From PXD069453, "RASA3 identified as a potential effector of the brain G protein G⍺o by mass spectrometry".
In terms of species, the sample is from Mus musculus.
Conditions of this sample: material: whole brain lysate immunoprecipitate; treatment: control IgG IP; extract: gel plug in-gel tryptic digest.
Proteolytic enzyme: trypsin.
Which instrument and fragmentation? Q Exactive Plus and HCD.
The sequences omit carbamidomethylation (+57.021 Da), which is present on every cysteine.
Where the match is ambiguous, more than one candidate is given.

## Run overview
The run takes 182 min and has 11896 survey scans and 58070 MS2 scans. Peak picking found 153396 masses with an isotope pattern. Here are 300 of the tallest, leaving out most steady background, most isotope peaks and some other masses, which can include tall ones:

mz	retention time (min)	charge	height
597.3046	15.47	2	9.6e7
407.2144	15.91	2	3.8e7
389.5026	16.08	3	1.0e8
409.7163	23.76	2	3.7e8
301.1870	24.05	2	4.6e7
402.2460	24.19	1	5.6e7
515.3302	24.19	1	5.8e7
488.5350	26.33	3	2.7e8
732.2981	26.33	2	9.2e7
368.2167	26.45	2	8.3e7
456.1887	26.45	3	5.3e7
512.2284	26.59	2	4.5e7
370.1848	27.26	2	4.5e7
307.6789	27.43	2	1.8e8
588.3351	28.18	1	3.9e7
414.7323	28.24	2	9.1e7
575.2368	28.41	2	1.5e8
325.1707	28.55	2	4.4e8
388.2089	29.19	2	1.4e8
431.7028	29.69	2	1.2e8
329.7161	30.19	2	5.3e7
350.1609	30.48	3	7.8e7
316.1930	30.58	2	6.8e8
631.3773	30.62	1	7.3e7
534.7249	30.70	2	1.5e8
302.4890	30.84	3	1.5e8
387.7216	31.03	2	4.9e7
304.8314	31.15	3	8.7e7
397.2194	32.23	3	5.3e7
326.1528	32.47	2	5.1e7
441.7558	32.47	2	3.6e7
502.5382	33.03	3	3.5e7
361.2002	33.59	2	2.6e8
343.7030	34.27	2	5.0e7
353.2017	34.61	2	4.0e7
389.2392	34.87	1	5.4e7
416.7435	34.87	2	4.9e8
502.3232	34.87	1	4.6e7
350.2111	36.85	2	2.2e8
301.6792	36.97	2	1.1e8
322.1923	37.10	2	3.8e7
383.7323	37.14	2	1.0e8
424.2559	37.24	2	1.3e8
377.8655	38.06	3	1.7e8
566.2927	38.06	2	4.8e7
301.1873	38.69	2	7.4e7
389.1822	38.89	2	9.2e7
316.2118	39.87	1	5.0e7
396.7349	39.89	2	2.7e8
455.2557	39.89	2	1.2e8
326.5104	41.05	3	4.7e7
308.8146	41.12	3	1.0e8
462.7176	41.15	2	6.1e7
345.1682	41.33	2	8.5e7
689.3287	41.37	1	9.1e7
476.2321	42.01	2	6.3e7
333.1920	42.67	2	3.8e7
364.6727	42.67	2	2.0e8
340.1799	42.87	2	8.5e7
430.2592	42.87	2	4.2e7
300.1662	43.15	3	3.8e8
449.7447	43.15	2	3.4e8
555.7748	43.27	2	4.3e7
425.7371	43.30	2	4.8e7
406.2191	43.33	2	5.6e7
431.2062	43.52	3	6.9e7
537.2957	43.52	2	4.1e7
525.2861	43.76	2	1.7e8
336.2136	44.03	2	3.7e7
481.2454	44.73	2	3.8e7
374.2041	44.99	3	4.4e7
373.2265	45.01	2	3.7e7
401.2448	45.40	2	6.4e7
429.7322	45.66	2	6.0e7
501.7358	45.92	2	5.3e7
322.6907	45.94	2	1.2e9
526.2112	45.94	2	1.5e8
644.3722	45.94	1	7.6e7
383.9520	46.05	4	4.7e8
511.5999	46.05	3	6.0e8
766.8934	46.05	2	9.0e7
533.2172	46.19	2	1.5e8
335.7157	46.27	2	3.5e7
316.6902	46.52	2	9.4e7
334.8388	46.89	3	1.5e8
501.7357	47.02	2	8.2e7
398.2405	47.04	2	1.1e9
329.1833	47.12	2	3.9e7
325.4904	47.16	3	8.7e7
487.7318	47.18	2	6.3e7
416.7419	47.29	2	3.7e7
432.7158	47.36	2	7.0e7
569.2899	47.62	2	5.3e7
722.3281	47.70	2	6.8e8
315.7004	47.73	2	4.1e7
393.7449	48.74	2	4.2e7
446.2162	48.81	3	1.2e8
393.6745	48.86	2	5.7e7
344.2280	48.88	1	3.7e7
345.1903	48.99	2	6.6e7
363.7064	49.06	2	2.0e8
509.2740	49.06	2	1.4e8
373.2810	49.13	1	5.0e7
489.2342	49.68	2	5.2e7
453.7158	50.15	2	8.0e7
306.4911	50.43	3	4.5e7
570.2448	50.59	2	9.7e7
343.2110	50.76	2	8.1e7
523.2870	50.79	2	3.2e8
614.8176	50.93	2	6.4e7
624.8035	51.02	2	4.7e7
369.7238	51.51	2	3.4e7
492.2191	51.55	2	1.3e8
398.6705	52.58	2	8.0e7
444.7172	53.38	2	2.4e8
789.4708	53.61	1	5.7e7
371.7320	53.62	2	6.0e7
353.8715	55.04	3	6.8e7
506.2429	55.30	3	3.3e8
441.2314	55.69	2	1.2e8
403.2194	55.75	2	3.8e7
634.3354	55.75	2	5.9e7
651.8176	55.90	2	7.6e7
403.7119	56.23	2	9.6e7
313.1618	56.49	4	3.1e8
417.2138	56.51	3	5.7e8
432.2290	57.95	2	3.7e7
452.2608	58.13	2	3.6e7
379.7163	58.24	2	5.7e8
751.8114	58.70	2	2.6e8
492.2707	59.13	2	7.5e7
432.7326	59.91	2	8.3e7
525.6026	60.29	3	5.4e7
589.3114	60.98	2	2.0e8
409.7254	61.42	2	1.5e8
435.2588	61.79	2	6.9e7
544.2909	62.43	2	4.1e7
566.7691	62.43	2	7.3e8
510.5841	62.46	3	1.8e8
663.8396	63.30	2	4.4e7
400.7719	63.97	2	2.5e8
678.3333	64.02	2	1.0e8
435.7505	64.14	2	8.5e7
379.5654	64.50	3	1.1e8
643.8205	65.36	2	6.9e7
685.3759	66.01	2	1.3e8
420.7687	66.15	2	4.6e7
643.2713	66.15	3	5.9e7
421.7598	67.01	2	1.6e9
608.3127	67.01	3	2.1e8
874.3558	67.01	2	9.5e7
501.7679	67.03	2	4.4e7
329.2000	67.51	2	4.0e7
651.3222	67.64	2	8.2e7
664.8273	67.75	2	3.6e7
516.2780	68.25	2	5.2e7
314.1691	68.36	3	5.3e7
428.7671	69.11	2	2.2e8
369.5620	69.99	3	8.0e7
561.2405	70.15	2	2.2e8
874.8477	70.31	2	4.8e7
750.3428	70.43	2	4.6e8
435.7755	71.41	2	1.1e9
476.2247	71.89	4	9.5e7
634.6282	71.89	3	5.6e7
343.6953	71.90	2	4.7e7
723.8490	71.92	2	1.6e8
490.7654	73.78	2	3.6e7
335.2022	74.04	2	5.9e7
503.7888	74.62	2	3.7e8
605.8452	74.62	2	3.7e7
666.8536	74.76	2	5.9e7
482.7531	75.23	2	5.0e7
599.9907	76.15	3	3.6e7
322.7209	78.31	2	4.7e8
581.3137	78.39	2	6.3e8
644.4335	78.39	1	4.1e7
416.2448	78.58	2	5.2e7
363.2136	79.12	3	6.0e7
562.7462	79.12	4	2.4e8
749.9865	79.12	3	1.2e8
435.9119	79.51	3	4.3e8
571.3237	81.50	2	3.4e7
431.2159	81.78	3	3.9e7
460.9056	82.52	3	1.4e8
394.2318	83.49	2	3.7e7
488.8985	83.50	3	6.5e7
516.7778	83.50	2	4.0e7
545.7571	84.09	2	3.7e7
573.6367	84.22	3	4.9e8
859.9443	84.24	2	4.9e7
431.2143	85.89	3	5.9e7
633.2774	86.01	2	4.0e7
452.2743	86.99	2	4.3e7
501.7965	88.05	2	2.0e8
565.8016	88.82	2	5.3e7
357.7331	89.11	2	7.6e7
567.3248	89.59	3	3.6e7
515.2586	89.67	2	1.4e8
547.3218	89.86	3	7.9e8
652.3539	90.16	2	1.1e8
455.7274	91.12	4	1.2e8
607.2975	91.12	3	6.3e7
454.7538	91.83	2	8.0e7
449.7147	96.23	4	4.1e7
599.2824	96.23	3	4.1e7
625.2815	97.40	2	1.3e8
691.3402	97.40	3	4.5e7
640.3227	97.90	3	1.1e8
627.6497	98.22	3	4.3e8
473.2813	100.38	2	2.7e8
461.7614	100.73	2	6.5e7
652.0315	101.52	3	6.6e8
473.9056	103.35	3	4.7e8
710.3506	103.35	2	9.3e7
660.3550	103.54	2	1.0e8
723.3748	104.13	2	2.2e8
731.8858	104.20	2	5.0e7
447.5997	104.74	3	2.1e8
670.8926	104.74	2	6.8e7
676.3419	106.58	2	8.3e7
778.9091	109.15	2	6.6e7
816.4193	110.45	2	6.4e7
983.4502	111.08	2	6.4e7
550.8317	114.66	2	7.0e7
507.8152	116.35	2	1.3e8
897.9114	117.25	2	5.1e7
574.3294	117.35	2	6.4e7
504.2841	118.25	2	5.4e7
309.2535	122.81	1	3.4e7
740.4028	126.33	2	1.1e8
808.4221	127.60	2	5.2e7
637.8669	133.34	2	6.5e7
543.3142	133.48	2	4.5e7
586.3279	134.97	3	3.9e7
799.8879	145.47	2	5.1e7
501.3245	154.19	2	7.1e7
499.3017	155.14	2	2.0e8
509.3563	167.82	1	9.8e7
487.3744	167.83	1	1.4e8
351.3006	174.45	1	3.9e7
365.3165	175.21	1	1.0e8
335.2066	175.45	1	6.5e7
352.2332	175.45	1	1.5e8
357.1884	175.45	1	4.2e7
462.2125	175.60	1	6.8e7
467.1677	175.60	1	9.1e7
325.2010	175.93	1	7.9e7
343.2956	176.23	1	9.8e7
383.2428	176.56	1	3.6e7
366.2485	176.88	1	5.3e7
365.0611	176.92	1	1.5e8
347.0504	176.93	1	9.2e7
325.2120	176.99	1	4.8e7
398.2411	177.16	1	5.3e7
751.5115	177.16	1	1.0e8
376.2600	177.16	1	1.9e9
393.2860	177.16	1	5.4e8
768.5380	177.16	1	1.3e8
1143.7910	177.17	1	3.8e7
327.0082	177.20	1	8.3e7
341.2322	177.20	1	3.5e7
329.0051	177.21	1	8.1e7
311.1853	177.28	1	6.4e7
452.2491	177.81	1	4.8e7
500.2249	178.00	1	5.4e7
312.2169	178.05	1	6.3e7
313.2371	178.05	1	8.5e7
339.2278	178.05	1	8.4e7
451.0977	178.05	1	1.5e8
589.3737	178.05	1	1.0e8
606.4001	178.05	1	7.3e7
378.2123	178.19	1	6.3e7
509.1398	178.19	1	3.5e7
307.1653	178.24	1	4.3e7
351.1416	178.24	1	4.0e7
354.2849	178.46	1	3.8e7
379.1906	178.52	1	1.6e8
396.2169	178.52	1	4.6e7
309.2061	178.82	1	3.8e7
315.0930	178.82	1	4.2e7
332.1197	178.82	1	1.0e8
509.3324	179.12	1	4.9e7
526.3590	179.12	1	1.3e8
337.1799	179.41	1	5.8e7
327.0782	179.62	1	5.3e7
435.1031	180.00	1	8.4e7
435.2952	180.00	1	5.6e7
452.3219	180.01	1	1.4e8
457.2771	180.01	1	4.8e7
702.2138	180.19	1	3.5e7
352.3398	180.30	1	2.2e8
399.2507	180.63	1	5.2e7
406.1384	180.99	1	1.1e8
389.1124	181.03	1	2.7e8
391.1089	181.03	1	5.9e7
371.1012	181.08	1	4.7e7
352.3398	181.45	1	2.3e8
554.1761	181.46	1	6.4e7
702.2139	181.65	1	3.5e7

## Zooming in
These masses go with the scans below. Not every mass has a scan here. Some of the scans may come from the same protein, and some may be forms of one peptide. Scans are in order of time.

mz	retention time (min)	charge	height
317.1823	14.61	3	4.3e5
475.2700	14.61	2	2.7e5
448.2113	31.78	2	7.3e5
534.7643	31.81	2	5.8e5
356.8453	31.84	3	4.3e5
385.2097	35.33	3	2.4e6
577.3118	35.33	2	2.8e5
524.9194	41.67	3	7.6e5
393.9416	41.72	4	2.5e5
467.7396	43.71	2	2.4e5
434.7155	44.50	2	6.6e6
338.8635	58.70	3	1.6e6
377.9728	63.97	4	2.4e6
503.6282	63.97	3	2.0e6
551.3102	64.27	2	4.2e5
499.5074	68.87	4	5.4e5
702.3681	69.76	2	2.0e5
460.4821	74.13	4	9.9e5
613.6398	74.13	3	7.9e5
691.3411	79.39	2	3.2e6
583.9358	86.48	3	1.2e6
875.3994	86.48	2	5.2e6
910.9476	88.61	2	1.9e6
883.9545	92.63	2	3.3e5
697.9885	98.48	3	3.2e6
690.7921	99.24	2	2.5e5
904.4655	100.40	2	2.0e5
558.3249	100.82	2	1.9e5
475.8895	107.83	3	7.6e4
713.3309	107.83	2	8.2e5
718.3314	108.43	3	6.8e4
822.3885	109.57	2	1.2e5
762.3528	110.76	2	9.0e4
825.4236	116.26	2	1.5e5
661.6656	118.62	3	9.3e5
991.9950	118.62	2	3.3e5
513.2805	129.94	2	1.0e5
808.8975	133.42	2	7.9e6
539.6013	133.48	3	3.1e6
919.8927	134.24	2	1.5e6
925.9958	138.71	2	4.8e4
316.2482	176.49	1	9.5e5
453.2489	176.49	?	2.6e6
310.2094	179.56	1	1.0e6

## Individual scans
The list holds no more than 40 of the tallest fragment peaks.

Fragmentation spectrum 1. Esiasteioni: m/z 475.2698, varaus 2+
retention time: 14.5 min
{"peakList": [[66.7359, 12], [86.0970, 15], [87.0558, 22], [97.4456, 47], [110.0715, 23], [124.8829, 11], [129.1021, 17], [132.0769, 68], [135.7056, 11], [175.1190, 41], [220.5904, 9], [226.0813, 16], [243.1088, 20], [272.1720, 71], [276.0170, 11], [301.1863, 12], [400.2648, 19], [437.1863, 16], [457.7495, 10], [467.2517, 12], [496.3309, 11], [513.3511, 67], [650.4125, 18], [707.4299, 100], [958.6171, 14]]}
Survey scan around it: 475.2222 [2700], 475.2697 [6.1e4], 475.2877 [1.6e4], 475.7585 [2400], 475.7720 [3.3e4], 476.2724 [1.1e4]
Peptide call: NQGHIKPR [99%]
Protein: Synaptic vesicle membrane protein VAT-1 homolog (Vat1, Q62465)
Ion assignments: 86.0970 [imm L/I]; 87.0558 [a1]; 110.0715 [imm H]; 175.1190 [y1]; 226.0813 [b2-17]; 243.1088 [b2]; 272.1720 [y2]; 400.2648 [y3]; 437.1863 [b4]; 513.3511 [y4]; 650.4125 [y5]; 707.4299 [y6]

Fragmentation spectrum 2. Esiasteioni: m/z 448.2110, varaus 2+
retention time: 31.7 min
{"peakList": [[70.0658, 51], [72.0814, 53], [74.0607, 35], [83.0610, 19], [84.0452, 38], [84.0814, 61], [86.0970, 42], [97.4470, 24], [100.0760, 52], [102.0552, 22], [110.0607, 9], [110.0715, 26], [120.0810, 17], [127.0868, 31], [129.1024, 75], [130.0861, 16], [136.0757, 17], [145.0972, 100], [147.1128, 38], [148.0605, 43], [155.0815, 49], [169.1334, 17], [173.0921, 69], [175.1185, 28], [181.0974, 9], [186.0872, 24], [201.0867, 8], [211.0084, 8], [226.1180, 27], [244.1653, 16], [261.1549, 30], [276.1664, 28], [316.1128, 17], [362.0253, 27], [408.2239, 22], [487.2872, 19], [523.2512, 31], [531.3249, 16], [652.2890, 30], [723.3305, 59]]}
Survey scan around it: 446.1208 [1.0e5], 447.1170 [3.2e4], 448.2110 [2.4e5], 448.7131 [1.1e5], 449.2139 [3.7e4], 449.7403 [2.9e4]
Peptide call: ATAEDFNK [99%]
Protein: Engulfment and cell motility protein 2 (Elmo2, Q8BHL5)
Ion assignments: 74.0607 [imm T]; 84.0452 [imm E-18]; 84.0814 [imm K-17]; 102.0552 [imm E]; 120.0810 [imm F]; 129.1024 [y1-18]; 130.0861 [y1-17]; 145.0972 [a2]; 147.1128 [y1]; 155.0815 [b2-18]; 173.0921 [b2]; 226.1180 [b3-18]; 261.1549 [y2]; 316.1128 [int AED]; 408.2239 [y3]; 523.2512 [y4]; 652.2890 [y5]; 723.3305 [y6]

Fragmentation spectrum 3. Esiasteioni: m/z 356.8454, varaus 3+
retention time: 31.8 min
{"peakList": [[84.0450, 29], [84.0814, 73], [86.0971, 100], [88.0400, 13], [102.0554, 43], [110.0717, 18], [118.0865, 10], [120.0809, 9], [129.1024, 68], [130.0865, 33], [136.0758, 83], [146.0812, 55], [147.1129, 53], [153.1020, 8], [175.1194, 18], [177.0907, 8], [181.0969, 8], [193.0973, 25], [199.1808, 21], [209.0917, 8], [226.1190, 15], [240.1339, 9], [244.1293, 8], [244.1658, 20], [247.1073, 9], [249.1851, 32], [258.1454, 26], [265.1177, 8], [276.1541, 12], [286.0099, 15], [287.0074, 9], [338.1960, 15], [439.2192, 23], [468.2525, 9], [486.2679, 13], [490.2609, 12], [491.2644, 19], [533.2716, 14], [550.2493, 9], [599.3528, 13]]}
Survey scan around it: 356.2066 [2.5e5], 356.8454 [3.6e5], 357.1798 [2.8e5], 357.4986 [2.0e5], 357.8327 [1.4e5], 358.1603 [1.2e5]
Peptide call: DKLSGEYEK [99%]
Protein: Heat shock 70 kDa protein 4 (Hspa4, Q61316)
Ion assignments: 84.0450 [imm E-18]; 84.0814 [imm K-17]; 86.0971 [imm L/I]; 88.0400 [a1]; 102.0554 [imm E]; 129.1024 [y1-18]; 130.0865 [y1-17]; 136.0758 [imm Y]; 147.1129 [y1]; 226.1190 [b2-18]; 244.1293 [b2]; 258.1454 [y2-18]; 276.1541 [y2]; 439.2192 [y3]; 468.2525 [y8-18^2+]; 550.2493 [y4-18]

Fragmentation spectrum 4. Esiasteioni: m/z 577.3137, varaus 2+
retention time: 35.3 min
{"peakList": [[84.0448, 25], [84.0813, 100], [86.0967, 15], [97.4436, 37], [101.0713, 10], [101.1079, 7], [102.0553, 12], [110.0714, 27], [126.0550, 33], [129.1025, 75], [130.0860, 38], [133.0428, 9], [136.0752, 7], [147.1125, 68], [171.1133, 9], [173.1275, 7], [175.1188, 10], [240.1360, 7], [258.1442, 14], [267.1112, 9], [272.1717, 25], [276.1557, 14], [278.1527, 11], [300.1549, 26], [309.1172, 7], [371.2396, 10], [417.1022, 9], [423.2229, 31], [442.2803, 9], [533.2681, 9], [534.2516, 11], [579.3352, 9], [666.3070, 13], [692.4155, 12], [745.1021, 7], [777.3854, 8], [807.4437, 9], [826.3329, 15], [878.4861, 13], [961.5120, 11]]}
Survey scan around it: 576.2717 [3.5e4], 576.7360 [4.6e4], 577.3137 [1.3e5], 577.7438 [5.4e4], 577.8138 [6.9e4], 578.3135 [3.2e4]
Peptide call: KM[Oxidation]ADLHAVPR [99%]
Protein: Dihydropyrimidinase-related protein 3 (Dpysl3, Q62188)
Ion assignments: 84.0813 [imm K-17]; 86.0967 [imm L/I]; 101.1079 [a1]; 110.0714 [imm H]; 175.1188 [y1]; 272.1717 [y2]; 371.2396 [y3]; 442.2803 [y4]; 579.3352 [y5]; 692.4155 [y6]; 807.4437 [y7]; 878.4861 [y8]

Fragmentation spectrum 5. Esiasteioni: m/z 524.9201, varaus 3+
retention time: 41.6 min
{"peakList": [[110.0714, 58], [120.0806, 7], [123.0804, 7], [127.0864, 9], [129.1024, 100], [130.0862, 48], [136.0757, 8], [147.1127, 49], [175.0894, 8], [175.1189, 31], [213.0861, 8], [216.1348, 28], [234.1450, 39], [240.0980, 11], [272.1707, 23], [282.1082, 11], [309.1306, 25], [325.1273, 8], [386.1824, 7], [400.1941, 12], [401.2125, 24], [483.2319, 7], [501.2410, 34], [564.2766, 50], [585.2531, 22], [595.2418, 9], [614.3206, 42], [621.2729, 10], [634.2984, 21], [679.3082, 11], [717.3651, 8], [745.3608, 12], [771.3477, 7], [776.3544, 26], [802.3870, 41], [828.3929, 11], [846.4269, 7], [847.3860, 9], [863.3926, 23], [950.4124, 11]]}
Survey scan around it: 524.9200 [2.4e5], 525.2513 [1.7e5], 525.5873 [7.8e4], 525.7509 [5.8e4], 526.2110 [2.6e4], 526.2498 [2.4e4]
Peptide call: RQDTLMGHDDAVSK [99%]
Protein: Protein FAN (Nsmaf, O35242)
Ion assignments: 110.0714 [imm H]; 129.1024 [y1-18]; 130.0862 [y1-17]; 147.1127 [y1]; 216.1348 [y2-18]; 234.1450 [y2]; 386.1824 [y7^2+]; 400.1941 [b3]; 483.2319 [b4-18]; 501.2410 [b4]; 585.2531 [b10^2+]; 614.3206 [b5]; 634.2984 [y6]; 745.3608 [b6]; 802.3870 [b7]; 828.3929 [y8]

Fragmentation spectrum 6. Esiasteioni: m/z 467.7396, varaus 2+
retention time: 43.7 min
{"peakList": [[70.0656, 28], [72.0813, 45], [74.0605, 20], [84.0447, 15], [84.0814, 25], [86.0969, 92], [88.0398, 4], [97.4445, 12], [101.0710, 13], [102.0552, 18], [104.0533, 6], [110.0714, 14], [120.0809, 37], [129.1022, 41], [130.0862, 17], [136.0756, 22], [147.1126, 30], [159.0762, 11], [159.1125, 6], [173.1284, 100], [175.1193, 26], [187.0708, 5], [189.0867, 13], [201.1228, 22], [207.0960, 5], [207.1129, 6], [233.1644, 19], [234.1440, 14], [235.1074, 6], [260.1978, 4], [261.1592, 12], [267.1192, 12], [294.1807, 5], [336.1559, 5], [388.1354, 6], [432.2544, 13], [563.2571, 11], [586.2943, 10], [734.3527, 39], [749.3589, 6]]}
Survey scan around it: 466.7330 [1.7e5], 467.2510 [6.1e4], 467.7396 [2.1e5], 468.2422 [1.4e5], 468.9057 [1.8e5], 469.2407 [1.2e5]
Peptide call: TVEEELSK [85%]; alternatively other [15%]
Protein: Vacuolar protein sorting-associated protein 8 homolog (Vps8, Q0P5W1)
Ion assignments: 72.0813 [imm V]; 74.0605 [a1]; 84.0447 [imm E-18]; 84.0814 [imm K-17]; 86.0969 [imm L/I]; 102.0552 [imm E]; 129.1022 [y1-18]; 130.0862 [y1-17]; 147.1126 [y1]; 173.1284 [a2]; 201.1228 [b2]; 234.1440 [y2]; 388.1354 [int EEE]; 734.3527 [y6]

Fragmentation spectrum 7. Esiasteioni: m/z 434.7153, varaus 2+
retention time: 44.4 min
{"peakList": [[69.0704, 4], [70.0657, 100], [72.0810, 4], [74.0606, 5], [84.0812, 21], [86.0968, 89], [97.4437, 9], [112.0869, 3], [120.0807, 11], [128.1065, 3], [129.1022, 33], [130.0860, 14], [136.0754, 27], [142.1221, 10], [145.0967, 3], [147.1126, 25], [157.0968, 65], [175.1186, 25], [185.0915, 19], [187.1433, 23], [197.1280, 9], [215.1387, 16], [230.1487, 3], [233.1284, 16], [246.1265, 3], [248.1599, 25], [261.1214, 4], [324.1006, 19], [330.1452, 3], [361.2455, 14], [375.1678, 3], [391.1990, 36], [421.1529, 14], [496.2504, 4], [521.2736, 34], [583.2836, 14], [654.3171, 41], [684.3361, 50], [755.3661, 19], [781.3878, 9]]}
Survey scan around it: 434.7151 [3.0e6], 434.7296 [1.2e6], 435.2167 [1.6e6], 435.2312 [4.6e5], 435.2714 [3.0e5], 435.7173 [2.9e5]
Peptide call: SPYCITK [99%]
Protein: D-beta-hydroxybutyrate dehydrogenase, mitochondrial (Bdh1, Q80XN0)
Ion assignments: 70.0657 [imm P]; 74.0606 [imm T]; 84.0812 [imm K-17]; 86.0968 [imm L/I]; 129.1022 [y1-18]; 130.0860 [y1-17]; 136.0754 [imm Y]; 147.1126 [y1]; 157.0968 [a2]; 185.0915 [b2]; 230.1487 [y2-18]; 233.1284 [int PY-28]; 248.1599 [y2]; 261.1214 [int PY]; 324.1006 [int YC]; 330.1452 [b3-18]; 361.2455 [y3]; 375.1678 [int CIT]; 391.1990 [y6^2+]; 421.1529 [int PYC]; 521.2736 [y4]; 684.3361 [y5]; 781.3878 [y6]
Likely also present: ITASSSFR/2 at m/z 434.73, with 175.1186 [y1]; 215.1387 [b2]; 496.2504 [y4]; 583.2836 [y5]; 654.3171 [y6]; 755.3661 [y7]

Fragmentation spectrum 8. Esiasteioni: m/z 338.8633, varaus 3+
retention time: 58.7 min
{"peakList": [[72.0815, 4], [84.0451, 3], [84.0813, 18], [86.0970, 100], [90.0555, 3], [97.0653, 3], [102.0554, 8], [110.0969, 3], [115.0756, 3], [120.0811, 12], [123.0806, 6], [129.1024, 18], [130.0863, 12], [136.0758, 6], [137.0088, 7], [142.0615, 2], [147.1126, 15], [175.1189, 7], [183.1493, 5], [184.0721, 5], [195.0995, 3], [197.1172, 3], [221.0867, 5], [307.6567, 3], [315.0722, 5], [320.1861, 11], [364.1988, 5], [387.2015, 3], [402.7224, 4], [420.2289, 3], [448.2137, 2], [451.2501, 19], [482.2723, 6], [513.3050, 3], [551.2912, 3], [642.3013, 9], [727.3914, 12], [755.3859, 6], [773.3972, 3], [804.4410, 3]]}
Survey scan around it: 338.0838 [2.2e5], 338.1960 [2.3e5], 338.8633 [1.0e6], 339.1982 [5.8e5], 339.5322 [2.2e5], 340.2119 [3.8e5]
Peptide call: IPLRDCLK [99%]
Protein: Protein FAN (Nsmaf, O35242)
Ion assignments: 84.0813 [imm K-17]; 86.0970 [imm L/I]; 129.1024 [y1-18]; 130.0863 [y1-17]; 147.1126 [y1]; 183.1493 [a2]; 402.7224 [y6^2+]; 420.2289 [y3]; 451.2501 [y7^2+]; 482.2723 [int PLRD]; 642.3013 [int PLRDC]; 727.3914 [a6]; 755.3859 [b6]; 804.4410 [y6]

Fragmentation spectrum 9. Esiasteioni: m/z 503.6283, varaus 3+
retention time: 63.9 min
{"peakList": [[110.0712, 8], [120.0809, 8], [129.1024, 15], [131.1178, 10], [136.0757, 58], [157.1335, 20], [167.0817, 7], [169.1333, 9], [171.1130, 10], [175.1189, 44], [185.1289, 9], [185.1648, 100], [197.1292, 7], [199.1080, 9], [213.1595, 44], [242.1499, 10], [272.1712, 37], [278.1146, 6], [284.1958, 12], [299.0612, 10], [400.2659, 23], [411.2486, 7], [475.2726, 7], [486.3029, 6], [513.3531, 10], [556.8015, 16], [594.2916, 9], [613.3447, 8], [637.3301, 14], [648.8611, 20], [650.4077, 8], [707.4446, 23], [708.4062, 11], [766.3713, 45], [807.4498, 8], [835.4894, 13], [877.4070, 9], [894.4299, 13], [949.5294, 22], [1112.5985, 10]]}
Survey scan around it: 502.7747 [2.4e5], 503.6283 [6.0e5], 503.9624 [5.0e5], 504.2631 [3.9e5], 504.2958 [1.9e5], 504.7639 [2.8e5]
Against scan 1, the neutral mass is about 559.34 Da heavier. Shared peaks include scan 1's y1, y2, y3, y4 and y5.
Peptide call: LVALYNQGHIKPR [99%]
Protein: Synaptic vesicle membrane protein VAT-1 homolog (Vat1, Q62465)
Ion assignments: 110.0712 [imm H]; 136.0757 [imm Y]; 157.1335 [int AL-28]; 171.1130 [int VA]; 175.1189 [y1]; 185.1289 [int AL]; 185.1648 [a2]; 213.1595 [b2]; 272.1712 [y2]; 278.1146 [int YN]; 284.1958 [b3]; 400.2659 [y3]; 475.2726 [y8^2+]; 513.3531 [y4]; 556.8015 [y9^2+]; 613.3447 [y10^2+]; 648.8611 [y11^2+]; 650.4077 [y5]; 835.4894 [y7]; 949.5294 [y8]; 1112.5985 [y9]

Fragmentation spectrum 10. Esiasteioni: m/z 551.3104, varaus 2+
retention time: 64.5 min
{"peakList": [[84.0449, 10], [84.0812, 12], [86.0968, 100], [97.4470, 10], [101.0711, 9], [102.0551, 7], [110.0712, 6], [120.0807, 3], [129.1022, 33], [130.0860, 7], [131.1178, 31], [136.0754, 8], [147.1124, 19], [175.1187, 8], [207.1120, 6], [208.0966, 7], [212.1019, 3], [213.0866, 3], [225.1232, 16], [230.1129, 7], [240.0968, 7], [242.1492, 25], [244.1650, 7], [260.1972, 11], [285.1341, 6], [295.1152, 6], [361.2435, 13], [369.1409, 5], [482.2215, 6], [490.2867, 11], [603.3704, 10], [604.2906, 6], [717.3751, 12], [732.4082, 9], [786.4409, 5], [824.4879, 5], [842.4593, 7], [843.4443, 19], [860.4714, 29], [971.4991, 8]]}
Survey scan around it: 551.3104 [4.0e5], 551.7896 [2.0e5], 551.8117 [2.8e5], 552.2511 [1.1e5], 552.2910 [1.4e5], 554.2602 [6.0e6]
Peptide call: LQQEIETLK [99%]
Protein: Coiled-coil domain-containing protein 93 (Ccdc93, Q7TQK5)
Ion assignments: 84.0449 [imm E-18]; 84.0812 [imm K-17]; 86.0968 [imm L/I]; 101.0711 [imm Q]; 102.0551 [imm E]; 129.1022 [y1-18]; 130.0860 [y1-17]; 147.1124 [y1]; 225.1232 [b2-17]; 242.1492 [b2]; 260.1972 [y2]; 361.2435 [y3]; 482.2215 [b4-17]; 490.2867 [y4]; 603.3704 [y5]; 732.4082 [y6]; 842.4593 [y7-18]; 843.4443 [y7-17]; 860.4714 [y7]; 971.4991 [y8-17]

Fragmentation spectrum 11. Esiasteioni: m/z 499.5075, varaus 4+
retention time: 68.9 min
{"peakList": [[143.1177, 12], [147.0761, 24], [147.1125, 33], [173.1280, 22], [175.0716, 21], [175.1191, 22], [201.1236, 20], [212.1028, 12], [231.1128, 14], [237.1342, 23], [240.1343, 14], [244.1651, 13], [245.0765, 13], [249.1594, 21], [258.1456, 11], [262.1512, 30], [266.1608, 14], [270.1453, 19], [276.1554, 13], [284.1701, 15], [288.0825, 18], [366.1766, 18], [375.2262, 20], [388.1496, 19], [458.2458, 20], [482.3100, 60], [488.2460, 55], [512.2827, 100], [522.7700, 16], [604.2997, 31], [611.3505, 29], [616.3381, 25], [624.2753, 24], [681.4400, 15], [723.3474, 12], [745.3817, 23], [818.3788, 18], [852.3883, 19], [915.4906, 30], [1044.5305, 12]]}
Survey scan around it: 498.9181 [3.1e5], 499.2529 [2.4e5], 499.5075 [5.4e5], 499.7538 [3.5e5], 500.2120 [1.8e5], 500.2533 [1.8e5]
Peptide call: RMESSINHISQTVDIHK [90%]
Protein: Abl interactor 2 (Abi2, P62484) (or a close relative)
Ion assignments: 147.1125 [y1]; 266.1608 [y2-18]; 284.1701 [y2]; 366.1766 [int DIH]; 512.2827 [y4]; 611.3505 [y5]; 818.3788 [b7]

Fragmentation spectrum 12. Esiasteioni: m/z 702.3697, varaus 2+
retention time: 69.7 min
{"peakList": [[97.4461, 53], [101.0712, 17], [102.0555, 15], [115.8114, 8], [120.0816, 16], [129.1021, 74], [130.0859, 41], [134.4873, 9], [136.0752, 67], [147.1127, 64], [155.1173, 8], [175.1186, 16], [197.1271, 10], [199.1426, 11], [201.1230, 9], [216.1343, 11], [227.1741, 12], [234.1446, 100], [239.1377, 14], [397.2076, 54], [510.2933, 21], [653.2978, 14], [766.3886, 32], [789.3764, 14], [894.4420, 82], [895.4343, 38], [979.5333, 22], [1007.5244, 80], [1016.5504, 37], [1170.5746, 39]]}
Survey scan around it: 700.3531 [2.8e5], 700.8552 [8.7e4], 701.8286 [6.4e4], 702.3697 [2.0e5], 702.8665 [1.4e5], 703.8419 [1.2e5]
Peptide call: [Gln->pyro-Glu]-QREQQLQLYSK [99%]
Protein: Protein FAN (Nsmaf, O35242)
Ion assignments: 101.0712 [imm Q]; 102.0555 [imm E]; 129.1021 [y1-18]; 130.0859 [y1-17]; 136.0752 [imm Y]; 147.1127 [y1]; 216.1343 [y2-18]; 234.1446 [y2]; 397.2076 [y3]; 510.2933 [y4]; 653.2978 [b5]; 766.3886 [b6]; 894.4420 [b7]; 979.5333 [a8]; 1007.5244 [b8]

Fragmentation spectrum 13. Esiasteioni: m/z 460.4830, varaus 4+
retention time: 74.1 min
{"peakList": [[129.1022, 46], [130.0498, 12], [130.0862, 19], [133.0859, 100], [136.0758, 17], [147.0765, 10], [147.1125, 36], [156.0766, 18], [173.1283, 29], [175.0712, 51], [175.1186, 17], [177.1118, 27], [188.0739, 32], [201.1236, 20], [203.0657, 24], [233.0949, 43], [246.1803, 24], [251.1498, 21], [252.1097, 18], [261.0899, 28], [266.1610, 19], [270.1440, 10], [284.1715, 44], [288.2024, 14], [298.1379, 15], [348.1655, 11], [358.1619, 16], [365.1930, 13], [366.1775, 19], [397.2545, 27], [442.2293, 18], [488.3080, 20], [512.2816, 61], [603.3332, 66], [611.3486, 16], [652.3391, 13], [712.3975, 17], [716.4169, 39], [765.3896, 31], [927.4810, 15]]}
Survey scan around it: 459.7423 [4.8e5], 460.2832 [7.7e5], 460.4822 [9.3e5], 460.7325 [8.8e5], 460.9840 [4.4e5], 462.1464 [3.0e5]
Relative to scan 11, this peptide measures about 156.10 Da lighter. Recurring here: that scan's y1, y2, y4 and y5.
Peptide call: MESSINHISQTVDIHK [99%]
Protein: Abl interactor 2 (Abi2, P62484) (or a close relative)
Ion assignments: 129.1022 [y1-18]; 130.0862 [y1-17]; 147.1125 [y1]; 233.0949 [a2]; 261.0899 [b2]; 266.1610 [y2-18]; 284.1715 [y2]; 365.1930 [int INH]; 366.1775 [int DIH]; 397.2545 [y3]; 512.2816 [y4]; 611.3486 [y5]; 712.3975 [y6]; 927.4810 [y8]

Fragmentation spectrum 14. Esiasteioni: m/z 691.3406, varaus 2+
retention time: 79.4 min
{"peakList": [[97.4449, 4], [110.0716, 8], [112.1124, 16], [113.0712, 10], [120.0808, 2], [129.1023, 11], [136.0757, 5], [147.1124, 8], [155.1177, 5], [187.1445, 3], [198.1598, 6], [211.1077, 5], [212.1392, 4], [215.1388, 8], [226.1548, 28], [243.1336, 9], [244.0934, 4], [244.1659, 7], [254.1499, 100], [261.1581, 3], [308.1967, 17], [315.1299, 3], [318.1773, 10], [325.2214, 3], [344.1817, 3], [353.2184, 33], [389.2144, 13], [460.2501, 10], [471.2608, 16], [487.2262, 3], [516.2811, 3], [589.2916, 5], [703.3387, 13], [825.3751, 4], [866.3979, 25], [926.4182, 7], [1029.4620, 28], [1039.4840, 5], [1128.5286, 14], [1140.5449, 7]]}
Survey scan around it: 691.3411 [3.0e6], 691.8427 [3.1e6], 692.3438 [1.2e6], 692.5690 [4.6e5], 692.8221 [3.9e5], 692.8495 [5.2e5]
Peptide call: none found

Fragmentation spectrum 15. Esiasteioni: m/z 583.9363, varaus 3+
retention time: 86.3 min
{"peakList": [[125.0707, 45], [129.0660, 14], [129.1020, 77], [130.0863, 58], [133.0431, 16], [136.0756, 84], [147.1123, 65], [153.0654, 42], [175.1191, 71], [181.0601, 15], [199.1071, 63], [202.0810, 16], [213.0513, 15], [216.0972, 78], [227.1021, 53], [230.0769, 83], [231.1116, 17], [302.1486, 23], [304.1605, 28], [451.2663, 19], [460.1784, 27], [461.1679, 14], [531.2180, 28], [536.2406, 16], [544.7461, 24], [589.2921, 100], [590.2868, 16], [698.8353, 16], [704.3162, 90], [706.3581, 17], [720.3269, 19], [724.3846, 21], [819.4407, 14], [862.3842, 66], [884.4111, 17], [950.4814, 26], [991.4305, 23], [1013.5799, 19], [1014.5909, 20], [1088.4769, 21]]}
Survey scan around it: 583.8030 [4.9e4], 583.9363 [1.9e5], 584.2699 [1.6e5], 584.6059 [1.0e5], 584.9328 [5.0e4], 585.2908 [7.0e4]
Peptide call: DNFTAIPEGTN[Deamidated]GVEER [99%]
Protein: Dihydropyrimidinase-related protein 3 (Dpysl3, Q62188)
Ion assignments: 175.1191 [y1]; 199.1071 [int PE-28]; 202.0810 [a2]; 213.0513 [b2-17]; 227.1021 [int PE]; 230.0769 [b2]; 304.1605 [y2]; 460.1784 [b4-18]; 461.1679 [b4-17]; 531.2180 [b5-18]; 536.2406 [y10-17^2+]; 544.7461 [y10^2+]; 589.2921 [y5]; 704.3162 [y6]; 862.3842 [y8]; 991.4305 [y9]; 1088.4769 [y10]

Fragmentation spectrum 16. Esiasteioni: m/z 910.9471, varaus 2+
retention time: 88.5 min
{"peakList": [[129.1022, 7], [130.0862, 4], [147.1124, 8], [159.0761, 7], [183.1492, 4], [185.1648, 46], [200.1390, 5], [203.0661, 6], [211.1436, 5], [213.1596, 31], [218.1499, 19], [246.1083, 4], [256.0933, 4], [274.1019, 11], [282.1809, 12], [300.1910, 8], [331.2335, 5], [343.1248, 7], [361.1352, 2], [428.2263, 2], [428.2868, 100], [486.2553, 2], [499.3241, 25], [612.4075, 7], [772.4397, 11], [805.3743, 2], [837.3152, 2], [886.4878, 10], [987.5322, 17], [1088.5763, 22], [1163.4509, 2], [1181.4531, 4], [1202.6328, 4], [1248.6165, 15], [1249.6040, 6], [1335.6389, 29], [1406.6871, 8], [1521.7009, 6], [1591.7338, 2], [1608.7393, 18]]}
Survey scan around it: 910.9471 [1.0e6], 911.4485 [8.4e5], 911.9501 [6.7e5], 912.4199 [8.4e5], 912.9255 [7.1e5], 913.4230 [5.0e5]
Peptide call: none found

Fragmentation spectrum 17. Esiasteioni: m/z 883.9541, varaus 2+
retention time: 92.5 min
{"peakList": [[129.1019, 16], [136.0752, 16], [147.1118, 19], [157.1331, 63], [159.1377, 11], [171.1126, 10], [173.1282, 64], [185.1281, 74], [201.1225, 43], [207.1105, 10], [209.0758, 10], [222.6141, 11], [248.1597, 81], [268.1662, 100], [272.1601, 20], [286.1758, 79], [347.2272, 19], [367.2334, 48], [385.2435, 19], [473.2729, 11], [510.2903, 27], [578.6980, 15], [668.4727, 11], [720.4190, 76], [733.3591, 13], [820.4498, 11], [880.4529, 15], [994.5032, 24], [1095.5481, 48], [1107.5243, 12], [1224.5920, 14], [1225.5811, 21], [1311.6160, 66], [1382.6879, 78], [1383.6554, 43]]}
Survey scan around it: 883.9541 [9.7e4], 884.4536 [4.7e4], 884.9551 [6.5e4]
Peptide call: AITVASQ[Deamidated]TNCPLYVTK [99%]
Protein: Dihydropyrimidinase-related protein 3 (Dpysl3, Q62188)
Ion assignments: 129.1019 [y1-18]; 136.0752 [imm Y]; 147.1118 [y1]; 157.1331 [a2]; 171.1126 [int VA]; 173.1282 [int TV-28]; 185.1281 [b2]; 201.1225 [int TV]; 248.1597 [y2]; 268.1662 [b3-18]; 272.1601 [int TVA]; 286.1758 [b3]; 347.2272 [y3]; 367.2334 [b4-18]; 385.2435 [b4]; 473.2729 [int PLYV]; 510.2903 [y4]; 720.4190 [y6]; 880.4529 [y7]; 994.5032 [y8]; 1095.5481 [y9]; 1224.5920 [y10]; 1311.6160 [y11]

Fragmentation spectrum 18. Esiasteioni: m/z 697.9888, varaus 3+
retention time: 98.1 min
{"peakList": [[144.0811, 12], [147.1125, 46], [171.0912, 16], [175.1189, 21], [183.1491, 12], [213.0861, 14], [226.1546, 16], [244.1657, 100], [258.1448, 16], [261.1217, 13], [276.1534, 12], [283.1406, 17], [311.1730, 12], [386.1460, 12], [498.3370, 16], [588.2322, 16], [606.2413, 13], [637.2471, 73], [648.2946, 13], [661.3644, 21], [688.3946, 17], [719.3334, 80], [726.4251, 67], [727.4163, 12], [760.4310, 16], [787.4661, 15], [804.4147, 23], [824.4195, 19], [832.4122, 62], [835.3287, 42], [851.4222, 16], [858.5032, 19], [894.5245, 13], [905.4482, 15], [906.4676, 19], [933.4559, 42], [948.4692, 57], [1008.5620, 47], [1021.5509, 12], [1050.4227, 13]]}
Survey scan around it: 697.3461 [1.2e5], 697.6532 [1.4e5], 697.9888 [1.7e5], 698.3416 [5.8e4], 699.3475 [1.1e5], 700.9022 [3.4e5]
Peptide call: unassigned

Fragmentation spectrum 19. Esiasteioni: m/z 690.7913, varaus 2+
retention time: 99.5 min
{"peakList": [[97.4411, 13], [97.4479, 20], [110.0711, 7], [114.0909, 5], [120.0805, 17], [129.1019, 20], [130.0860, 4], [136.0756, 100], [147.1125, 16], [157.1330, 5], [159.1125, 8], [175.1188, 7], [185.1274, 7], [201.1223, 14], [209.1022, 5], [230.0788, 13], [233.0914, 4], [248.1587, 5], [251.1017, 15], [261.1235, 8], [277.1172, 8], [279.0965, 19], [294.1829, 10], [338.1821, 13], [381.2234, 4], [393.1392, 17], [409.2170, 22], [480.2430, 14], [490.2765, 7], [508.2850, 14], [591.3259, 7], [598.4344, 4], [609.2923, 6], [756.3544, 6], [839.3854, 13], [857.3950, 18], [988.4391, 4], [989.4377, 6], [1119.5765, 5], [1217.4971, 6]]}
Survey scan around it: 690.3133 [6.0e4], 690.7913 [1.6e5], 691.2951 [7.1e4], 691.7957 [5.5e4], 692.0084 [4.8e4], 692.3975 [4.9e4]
Peptide call: YDNMTFEGEFK [99%]
Protein: MORN repeat-containing protein 4 (Morn4, Q6PGF2)
Ion assignments: 120.0805 [imm F]; 129.1019 [y1-18]; 130.0860 [y1-17]; 136.0756 [imm Y]; 147.1125 [y1]; 251.1017 [a2]; 277.1172 [int FE]; 279.0965 [b2]; 294.1829 [y2]; 393.1392 [b3]; 480.2430 [y4]; 609.2923 [y5]; 756.3544 [y6]; 839.3854 [y7-18]; 857.3950 [y7]; 988.4391 [y8]; 1217.4971 [y10]

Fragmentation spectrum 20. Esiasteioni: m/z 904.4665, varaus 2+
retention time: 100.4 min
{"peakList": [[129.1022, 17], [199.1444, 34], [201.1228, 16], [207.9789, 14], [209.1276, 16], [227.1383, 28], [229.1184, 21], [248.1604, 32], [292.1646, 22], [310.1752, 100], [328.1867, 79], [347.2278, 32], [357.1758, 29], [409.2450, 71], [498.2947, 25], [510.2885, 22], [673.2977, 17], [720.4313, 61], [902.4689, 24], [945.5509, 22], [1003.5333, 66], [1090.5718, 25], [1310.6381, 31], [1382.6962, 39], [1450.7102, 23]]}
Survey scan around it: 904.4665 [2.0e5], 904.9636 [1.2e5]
Peptide call: [Acetyl]-AITVASQTNCPLYVTK [40%]; alternatively other [60%]
Protein: Dihydropyrimidinase-related protein 3 (Dpysl3, Q62188), if the peptide is right
Ion assignments: 129.1022 [y1-18]; 199.1444 [a2]; 201.1228 [int TV]; 209.1276 [b2-18]; 227.1383 [b2]; 248.1604 [y2]; 310.1752 [b3-18]; 328.1867 [b3]; 347.2278 [y3]; 409.2450 [b4-18]; 498.2947 [b5]; 510.2885 [y4]; 720.4313 [y6]; 1310.6381 [y11]

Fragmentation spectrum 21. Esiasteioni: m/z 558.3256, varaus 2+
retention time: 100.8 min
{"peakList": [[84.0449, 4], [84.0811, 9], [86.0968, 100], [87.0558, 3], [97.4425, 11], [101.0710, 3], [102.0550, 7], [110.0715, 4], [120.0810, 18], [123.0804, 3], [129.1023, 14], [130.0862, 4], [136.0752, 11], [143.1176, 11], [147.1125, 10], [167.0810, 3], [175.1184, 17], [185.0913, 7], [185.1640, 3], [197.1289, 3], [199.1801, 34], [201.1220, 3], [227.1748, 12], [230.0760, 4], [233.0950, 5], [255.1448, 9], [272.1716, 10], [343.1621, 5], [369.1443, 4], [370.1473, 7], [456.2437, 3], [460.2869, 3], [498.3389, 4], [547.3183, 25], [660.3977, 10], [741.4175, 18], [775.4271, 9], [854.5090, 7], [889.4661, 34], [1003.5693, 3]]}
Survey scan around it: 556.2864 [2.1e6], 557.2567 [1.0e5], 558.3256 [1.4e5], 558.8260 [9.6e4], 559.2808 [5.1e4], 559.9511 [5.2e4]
Peptide call: LLNDISTALR [99%]
Protein: Ras/Rap GTPase-activating protein SynGAP (Syngap1, F6SEU4)
Ion assignments: 86.0968 [imm L/I]; 87.0558 [imm N]; 175.1184 [y1]; 199.1801 [a2]; 201.1220 [int IS]; 227.1748 [b2]; 230.0760 [int ND]; 343.1621 [int LND]; 456.2437 [b4]; 460.2869 [y4]; 547.3183 [y5]; 660.3977 [y6]; 775.4271 [y7]; 889.4661 [y8]

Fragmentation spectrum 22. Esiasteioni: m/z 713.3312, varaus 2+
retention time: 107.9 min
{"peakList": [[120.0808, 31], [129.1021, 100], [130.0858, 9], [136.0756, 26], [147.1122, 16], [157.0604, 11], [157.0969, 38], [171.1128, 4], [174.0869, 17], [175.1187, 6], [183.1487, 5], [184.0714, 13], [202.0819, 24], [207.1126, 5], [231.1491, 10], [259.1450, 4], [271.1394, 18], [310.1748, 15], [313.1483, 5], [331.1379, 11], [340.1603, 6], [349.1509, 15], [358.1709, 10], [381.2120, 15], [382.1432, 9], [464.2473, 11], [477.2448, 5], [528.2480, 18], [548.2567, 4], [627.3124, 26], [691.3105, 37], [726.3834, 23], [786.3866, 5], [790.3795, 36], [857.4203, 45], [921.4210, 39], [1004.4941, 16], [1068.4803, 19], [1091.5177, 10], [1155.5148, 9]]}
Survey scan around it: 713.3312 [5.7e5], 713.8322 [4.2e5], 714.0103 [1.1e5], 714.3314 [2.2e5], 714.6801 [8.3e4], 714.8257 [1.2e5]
Peptide call: GVNSFMVYM[Oxidation]AYK [99%]
Protein: Dihydropyrimidinase-related protein 3 (Dpysl3, Q62188)
Ion assignments: 120.0808 [imm F]; 129.1021 [a2]; 130.0858 [y1-17]; 136.0756 [imm Y]; 147.1122 [y1]; 157.0969 [b2]; 174.0869 [int NS-28]; 184.0714 [int NS-18]; 202.0819 [int NS]; 271.1394 [b3]; 310.1748 [y2]; 331.1379 [int NSF-18]; 340.1603 [b4-18]; 349.1509 [int NSF]; 358.1709 [b4]; 381.2120 [y3]; 382.1432 [int YM[Oxidation]A]; 464.2473 [y4-64]; 528.2480 [y4]; 627.3124 [y5-64]; 691.3105 [y5]; 726.3834 [y6-64]; 790.3795 [y6]; 857.4203 [y7-64]; 921.4210 [y7]; 1004.4941 [y8-64]; 1068.4803 [y8]; 1091.5177 [y9-64]; 1155.5148 [y9]

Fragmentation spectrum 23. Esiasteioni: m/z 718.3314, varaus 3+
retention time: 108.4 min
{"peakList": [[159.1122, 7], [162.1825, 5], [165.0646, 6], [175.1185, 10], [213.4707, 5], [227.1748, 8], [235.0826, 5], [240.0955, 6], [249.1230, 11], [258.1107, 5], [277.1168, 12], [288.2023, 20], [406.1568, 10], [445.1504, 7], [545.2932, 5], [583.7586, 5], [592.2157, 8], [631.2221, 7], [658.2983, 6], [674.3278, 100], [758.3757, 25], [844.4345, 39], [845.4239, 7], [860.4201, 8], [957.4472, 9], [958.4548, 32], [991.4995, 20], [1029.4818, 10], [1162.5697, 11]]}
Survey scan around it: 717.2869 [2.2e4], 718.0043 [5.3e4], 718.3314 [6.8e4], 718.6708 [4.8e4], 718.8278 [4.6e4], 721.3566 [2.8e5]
Peptide call: SQSGILDGEAATWSATGEESR isolated at M+1 [40%]; alternatively other [60%]
Protein: Tuberin (Tsc2, Q61037), if the peptide is right
Ion assignments: 175.1185 [y1]; 758.3757 [b8]; 958.4548 [b10]; 1029.4818 [b11]

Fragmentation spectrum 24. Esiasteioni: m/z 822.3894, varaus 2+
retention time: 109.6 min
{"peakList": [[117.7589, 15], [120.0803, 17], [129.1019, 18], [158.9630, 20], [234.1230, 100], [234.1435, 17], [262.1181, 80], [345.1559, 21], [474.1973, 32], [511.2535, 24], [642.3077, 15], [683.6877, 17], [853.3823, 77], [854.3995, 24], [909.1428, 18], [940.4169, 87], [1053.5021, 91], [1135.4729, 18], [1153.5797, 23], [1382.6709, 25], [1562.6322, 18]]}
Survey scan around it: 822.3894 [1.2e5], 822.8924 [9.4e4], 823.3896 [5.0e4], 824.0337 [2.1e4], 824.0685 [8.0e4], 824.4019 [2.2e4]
Peptide call: NFTEVLSPNMYNSK [90%]
Protein: Threonine--tRNA ligase 2, cytoplasmic (Tars3, Q8BLY2)
Ion assignments: 120.0803 [imm F]; 129.1019 [y1-18]; 234.1230 [a2]; 234.1435 [y2]; 262.1181 [b2]; 345.1559 [b3-18]; 474.1973 [b4-18]; 511.2535 [y4]; 853.3823 [y7]; 940.4169 [y8]; 1053.5021 [y9]; 1382.6709 [y12]

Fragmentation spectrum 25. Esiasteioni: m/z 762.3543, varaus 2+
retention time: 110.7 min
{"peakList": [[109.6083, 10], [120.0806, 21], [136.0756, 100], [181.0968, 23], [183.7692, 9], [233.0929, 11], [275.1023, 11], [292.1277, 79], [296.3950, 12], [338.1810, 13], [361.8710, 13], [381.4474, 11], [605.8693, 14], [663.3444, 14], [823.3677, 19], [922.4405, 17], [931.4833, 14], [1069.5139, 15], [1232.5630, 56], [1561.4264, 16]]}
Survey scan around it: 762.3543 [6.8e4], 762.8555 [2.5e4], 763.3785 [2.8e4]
Peptide call: YQYFVCPVEYR [99%]
Protein: Phosphatidate cytidylyltransferase 1 (Cds1, P98191)
Ion assignments: 120.0806 [imm F]; 136.0756 [imm Y]; 275.1023 [b2-17]; 292.1277 [b2]; 338.1810 [y2]; 663.3444 [y5]; 823.3677 [y6]; 922.4405 [y7]; 1069.5139 [y8]; 1232.5630 [y9]

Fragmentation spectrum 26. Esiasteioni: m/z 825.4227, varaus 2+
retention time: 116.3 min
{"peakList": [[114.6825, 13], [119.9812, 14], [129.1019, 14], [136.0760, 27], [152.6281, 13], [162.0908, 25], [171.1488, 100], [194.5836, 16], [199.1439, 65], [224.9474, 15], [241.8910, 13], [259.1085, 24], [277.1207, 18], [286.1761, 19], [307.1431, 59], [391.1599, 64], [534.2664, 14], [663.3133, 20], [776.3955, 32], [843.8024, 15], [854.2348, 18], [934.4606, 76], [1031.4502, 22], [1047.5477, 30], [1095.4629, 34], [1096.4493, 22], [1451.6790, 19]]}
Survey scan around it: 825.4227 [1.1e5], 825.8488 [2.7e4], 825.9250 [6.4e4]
Peptide call: VVSSTELSALENICK [99%]
Protein: Threonine--tRNA ligase 2, cytoplasmic (Tars3, Q8BLY2)
Ion assignments: 129.1019 [y1-18]; 171.1488 [a2]; 199.1439 [b2]; 286.1761 [b3]; 307.1431 [y2]; 534.2664 [y4]; 663.3133 [y5]; 776.3955 [y6]; 934.4606 [y8]; 1047.5477 [y9]

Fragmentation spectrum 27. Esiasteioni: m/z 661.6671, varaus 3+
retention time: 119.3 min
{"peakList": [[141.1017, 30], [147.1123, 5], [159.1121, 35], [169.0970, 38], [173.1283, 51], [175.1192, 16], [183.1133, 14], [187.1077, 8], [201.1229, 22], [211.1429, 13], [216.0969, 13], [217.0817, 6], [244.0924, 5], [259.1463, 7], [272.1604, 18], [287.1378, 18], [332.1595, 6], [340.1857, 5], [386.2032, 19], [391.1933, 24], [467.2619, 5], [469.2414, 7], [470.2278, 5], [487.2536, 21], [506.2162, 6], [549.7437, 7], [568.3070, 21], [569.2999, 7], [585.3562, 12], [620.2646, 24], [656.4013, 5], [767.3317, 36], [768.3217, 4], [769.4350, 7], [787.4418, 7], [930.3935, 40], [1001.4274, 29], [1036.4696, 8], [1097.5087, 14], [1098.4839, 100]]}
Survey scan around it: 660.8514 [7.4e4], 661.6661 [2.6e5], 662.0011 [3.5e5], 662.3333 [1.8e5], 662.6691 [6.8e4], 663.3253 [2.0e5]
Peptide call: TVTNAVVTVPAYFNDSQ[Deamidated]R [98%]
Protein: Heat shock cognate 71 kDa protein (Hspa8, P63017)
Ion assignments: 141.1017 [int PA-28]; 169.0970 [int PA]; 173.1283 [a2]; 175.1192 [y1]; 183.1133 [b2-18]; 201.1229 [b2]; 216.0969 [int TN]; 217.0817 [int SQ[Deamidated]]; 287.1378 [y2-17]; 332.1595 [int PAY]; 386.2032 [int VTNA]; 391.1933 [y3]; 469.2414 [b5-18]; 470.2278 [b5-17]; 487.2536 [b5]; 506.2162 [y4]; 549.7437 [y9^2+]; 568.3070 [b6-18]; 569.2999 [b6-17]; 620.2646 [y5]; 767.3317 [y6]; 930.3935 [y7]; 1001.4274 [y8]; 1098.4839 [y9]

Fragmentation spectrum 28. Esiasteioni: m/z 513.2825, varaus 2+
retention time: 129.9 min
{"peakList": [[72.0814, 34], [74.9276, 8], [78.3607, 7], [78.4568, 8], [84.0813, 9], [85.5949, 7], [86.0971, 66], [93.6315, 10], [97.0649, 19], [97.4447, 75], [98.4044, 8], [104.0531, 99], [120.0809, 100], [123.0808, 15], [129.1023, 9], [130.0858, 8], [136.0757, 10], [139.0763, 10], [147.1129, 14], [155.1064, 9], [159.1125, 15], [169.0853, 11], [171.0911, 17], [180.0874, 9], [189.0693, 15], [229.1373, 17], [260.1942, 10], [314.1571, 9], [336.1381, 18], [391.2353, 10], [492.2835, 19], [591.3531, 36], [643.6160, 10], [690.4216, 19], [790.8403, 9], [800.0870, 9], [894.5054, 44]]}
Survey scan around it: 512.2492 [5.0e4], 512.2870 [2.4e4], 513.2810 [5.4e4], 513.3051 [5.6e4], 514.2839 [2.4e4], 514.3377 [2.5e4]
Peptide call: MGFVVTMLK [90%]
Protein: Protein zer-1 homolog (Zer1, Q80ZJ6)
Ion assignments: 72.0814 [imm V]; 84.0813 [imm K-17]; 86.0971 [imm L/I]; 104.0531 [imm M]; 120.0809 [imm F]; 129.1023 [y1-18]; 130.0858 [y1-17]; 147.1129 [y1]; 189.0693 [b2]; 260.1942 [y2]; 336.1381 [b3]; 391.2353 [y3]; 492.2835 [y4]; 591.3531 [y5]; 690.4216 [y6]; 894.5054 [y8]

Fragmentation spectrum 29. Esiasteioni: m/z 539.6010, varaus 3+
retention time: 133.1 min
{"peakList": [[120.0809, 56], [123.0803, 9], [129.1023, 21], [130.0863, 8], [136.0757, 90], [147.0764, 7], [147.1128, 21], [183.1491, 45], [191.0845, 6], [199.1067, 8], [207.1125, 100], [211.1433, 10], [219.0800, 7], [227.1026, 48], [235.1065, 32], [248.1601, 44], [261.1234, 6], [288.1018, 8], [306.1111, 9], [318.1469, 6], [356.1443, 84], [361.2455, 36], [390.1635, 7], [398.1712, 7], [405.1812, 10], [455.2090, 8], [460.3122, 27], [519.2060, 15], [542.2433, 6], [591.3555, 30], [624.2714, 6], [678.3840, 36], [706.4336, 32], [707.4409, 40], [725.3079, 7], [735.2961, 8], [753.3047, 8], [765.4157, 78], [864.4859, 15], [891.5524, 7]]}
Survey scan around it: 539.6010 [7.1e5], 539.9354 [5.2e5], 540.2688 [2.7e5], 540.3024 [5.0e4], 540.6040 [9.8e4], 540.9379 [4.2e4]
Peptide call: SFYPEEVSSMVLTK [99%]
Protein: Heat shock cognate 71 kDa protein (Hspa8, P63017)
Ion assignments: 120.0809 [imm F]; 129.1023 [y1-18]; 130.0863 [y1-17]; 136.0757 [imm Y]; 147.1128 [y1]; 191.0845 [int SM-28]; 199.1067 [int PE-28]; 207.1125 [a2]; 219.0800 [int SM]; 227.1026 [int PE]; 235.1065 [b2]; 248.1601 [y2]; 261.1234 [int YP]; 288.1018 [int SSM-18]; 306.1111 [int SSM]; 318.1469 [int SMV]; 356.1443 [int PEE]; 361.2455 [y3]; 390.1635 [int YPE]; 398.1712 [b3]; 405.1812 [int VSSM]; 460.3122 [y4]; 519.2060 [int YPEE]; 542.2433 [int PEEVS]; 591.3555 [y5]; 624.2714 [b5]; 678.3840 [y6]; 735.2961 [b6-18]; 753.3047 [b6]; 765.4157 [y7]; 864.4859 [y8]

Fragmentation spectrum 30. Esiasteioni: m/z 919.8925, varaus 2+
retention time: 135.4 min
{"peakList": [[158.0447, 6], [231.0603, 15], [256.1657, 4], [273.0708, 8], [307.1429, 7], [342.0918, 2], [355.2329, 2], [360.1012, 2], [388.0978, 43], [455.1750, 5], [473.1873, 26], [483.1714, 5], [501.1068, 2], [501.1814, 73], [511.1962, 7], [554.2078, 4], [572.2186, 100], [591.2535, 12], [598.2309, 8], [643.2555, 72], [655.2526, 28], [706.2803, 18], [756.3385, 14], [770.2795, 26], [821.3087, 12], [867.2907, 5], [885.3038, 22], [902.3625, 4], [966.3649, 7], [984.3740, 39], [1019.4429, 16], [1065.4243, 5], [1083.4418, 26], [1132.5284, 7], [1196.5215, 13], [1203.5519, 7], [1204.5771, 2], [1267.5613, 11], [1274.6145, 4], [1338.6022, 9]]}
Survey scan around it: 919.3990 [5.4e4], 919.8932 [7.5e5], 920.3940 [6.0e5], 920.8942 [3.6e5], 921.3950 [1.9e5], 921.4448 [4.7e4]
Peptide call: unknown

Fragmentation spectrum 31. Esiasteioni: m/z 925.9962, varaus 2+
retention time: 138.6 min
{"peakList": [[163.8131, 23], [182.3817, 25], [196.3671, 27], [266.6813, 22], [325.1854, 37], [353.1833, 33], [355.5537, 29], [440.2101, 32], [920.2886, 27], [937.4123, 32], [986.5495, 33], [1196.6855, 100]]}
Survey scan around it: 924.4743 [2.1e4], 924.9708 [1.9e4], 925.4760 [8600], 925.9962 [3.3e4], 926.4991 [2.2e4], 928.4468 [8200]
Peptide call: [Gln->pyro-Glu]-QGAISSQPLPLSALGATEK [60%]; alternatively other [40%]
Protein: Apoptosis-stimulating of p53 protein 1 (Ppp1r13b, Q62415), if the peptide is right
Ion assignments: 325.1854 [a4]; 353.1833 [b4]; 440.2101 [b5]; 986.5495 [y10]; 1196.6855 [y12]

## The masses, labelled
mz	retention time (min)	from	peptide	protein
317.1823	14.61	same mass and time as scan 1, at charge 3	NQGHIKPR	Vat1
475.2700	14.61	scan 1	NQGHIKPR	Vat1
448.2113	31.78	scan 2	ATAEDFNK	Elmo2
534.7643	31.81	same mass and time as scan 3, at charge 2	DKLSGEYEK	Hspa4
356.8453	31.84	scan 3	DKLSGEYEK	Hspa4
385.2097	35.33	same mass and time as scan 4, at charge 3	KM[Oxidation]ADLHAVPR	Dpysl3
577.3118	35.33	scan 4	KM[Oxidation]ADLHAVPR	Dpysl3
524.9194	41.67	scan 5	RQDTLMGHDDAVSK	Nsmaf
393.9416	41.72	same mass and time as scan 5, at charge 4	RQDTLMGHDDAVSK	Nsmaf
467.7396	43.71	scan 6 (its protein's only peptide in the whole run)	TVEEELSK	Vps8 (rests on one peptide)
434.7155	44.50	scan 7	SPYCITK	Bdh1
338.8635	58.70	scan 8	IPLRDCLK	Nsmaf
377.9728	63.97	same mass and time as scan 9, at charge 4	LVALYNQGHIKPR	Vat1
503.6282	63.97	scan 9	LVALYNQGHIKPR	Vat1
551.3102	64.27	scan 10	LQQEIETLK	Ccdc93
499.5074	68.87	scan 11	RMESSINHISQTVDIHK	Abi2 (or a close relative)
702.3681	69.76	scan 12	[Gln->pyro-Glu]-QREQQLQLYSK	Nsmaf
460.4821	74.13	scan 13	MESSINHISQTVDIHK	Abi2 (or a close relative)
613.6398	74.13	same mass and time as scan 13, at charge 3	MESSINHISQTVDIHK	Abi2 (or a close relative)
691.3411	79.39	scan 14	unknown	-
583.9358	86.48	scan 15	DNFTAIPEGTN[Deamidated]GVEER	Dpysl3
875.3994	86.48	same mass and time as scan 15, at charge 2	DNFTAIPEGTN[Deamidated]GVEER	Dpysl3
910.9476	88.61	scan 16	unknown	-
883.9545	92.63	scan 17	AITVASQ[Deamidated]TNCPLYVTK	Dpysl3
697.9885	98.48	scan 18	unknown	-
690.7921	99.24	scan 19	YDNMTFEGEFK	Morn4
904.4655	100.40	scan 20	[Acetyl]-AITVASQTNCPLYVTK (only a guess)	Dpysl3, if the peptide is right
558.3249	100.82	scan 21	LLNDISTALR	Syngap1
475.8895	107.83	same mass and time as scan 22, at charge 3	GVNSFMVYM[Oxidation]AYK	Dpysl3
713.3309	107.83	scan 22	GVNSFMVYM[Oxidation]AYK	Dpysl3
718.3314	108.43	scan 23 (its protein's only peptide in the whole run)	SQSGILDGEAATWSATGEESR isolated at M+1 (only a guess)	Tsc2, if the peptide is right (rests on one peptide)
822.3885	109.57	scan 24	NFTEVLSPNMYNSK	Tars3
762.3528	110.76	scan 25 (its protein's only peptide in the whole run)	YQYFVCPVEYR	Cds1 (rests on one peptide)
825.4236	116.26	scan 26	VVSSTELSALENICK	Tars3
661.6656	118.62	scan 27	TVTNAVVTVPAYFNDSQ[Deamidated]R	Hspa8
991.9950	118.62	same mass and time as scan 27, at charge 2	TVTNAVVTVPAYFNDSQ[Deamidated]R	Hspa8
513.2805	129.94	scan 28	MGFVVTMLK	Zer1
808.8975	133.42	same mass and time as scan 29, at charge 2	SFYPEEVSSMVLTK	Hspa8
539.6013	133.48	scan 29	SFYPEEVSSMVLTK	Hspa8
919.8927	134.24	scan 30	unknown	-
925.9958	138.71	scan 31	[Gln->pyro-Glu]-QGAISSQPLPLSALGATEK (uncertain)	Ppp1r13b, if the peptide is right
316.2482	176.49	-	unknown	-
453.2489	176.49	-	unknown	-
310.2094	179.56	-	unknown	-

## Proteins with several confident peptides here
- Scans 1 and 9: 2 peptides of Synaptic vesicle membrane protein VAT-1 homolog (Vat1, Q62465). These scans cover residues 358-370 of its 406 residues.
- Scans 4, 15, 17 and 22: 4 peptides of Dihydropyrimidinase-related protein 3 (Dpysl3, Q62188). These scans cover residues 160-171, 239-254, 346-361 and 487-496 of its 570 residues. Scan 20 may belong here too.
- Scans 5, 8 and 12: 3 peptides of Protein FAN (Nsmaf, O35242). These scans cover residues 8-18, 77-84 and 709-722 of its 920 residues.
- Scans 11 and 13: 2 peptides of Abl interactor 2 (Abi2, P62484). These scans cover residues 85-101 of its 446 residues. Each could also come from a close relative.
- Scans 24 and 26: 2 peptides of Threonine--tRNA ligase 2, cytoplasmic (Tars3, Q8BLY2). These scans cover residues 260-274 and 435-448 of its 790 residues.
- Scans 27 and 29: 2 peptides of Heat shock cognate 71 kDa protein (Hspa8, P63017). These scans cover residues 113-126 and 138-155 of its 646 residues.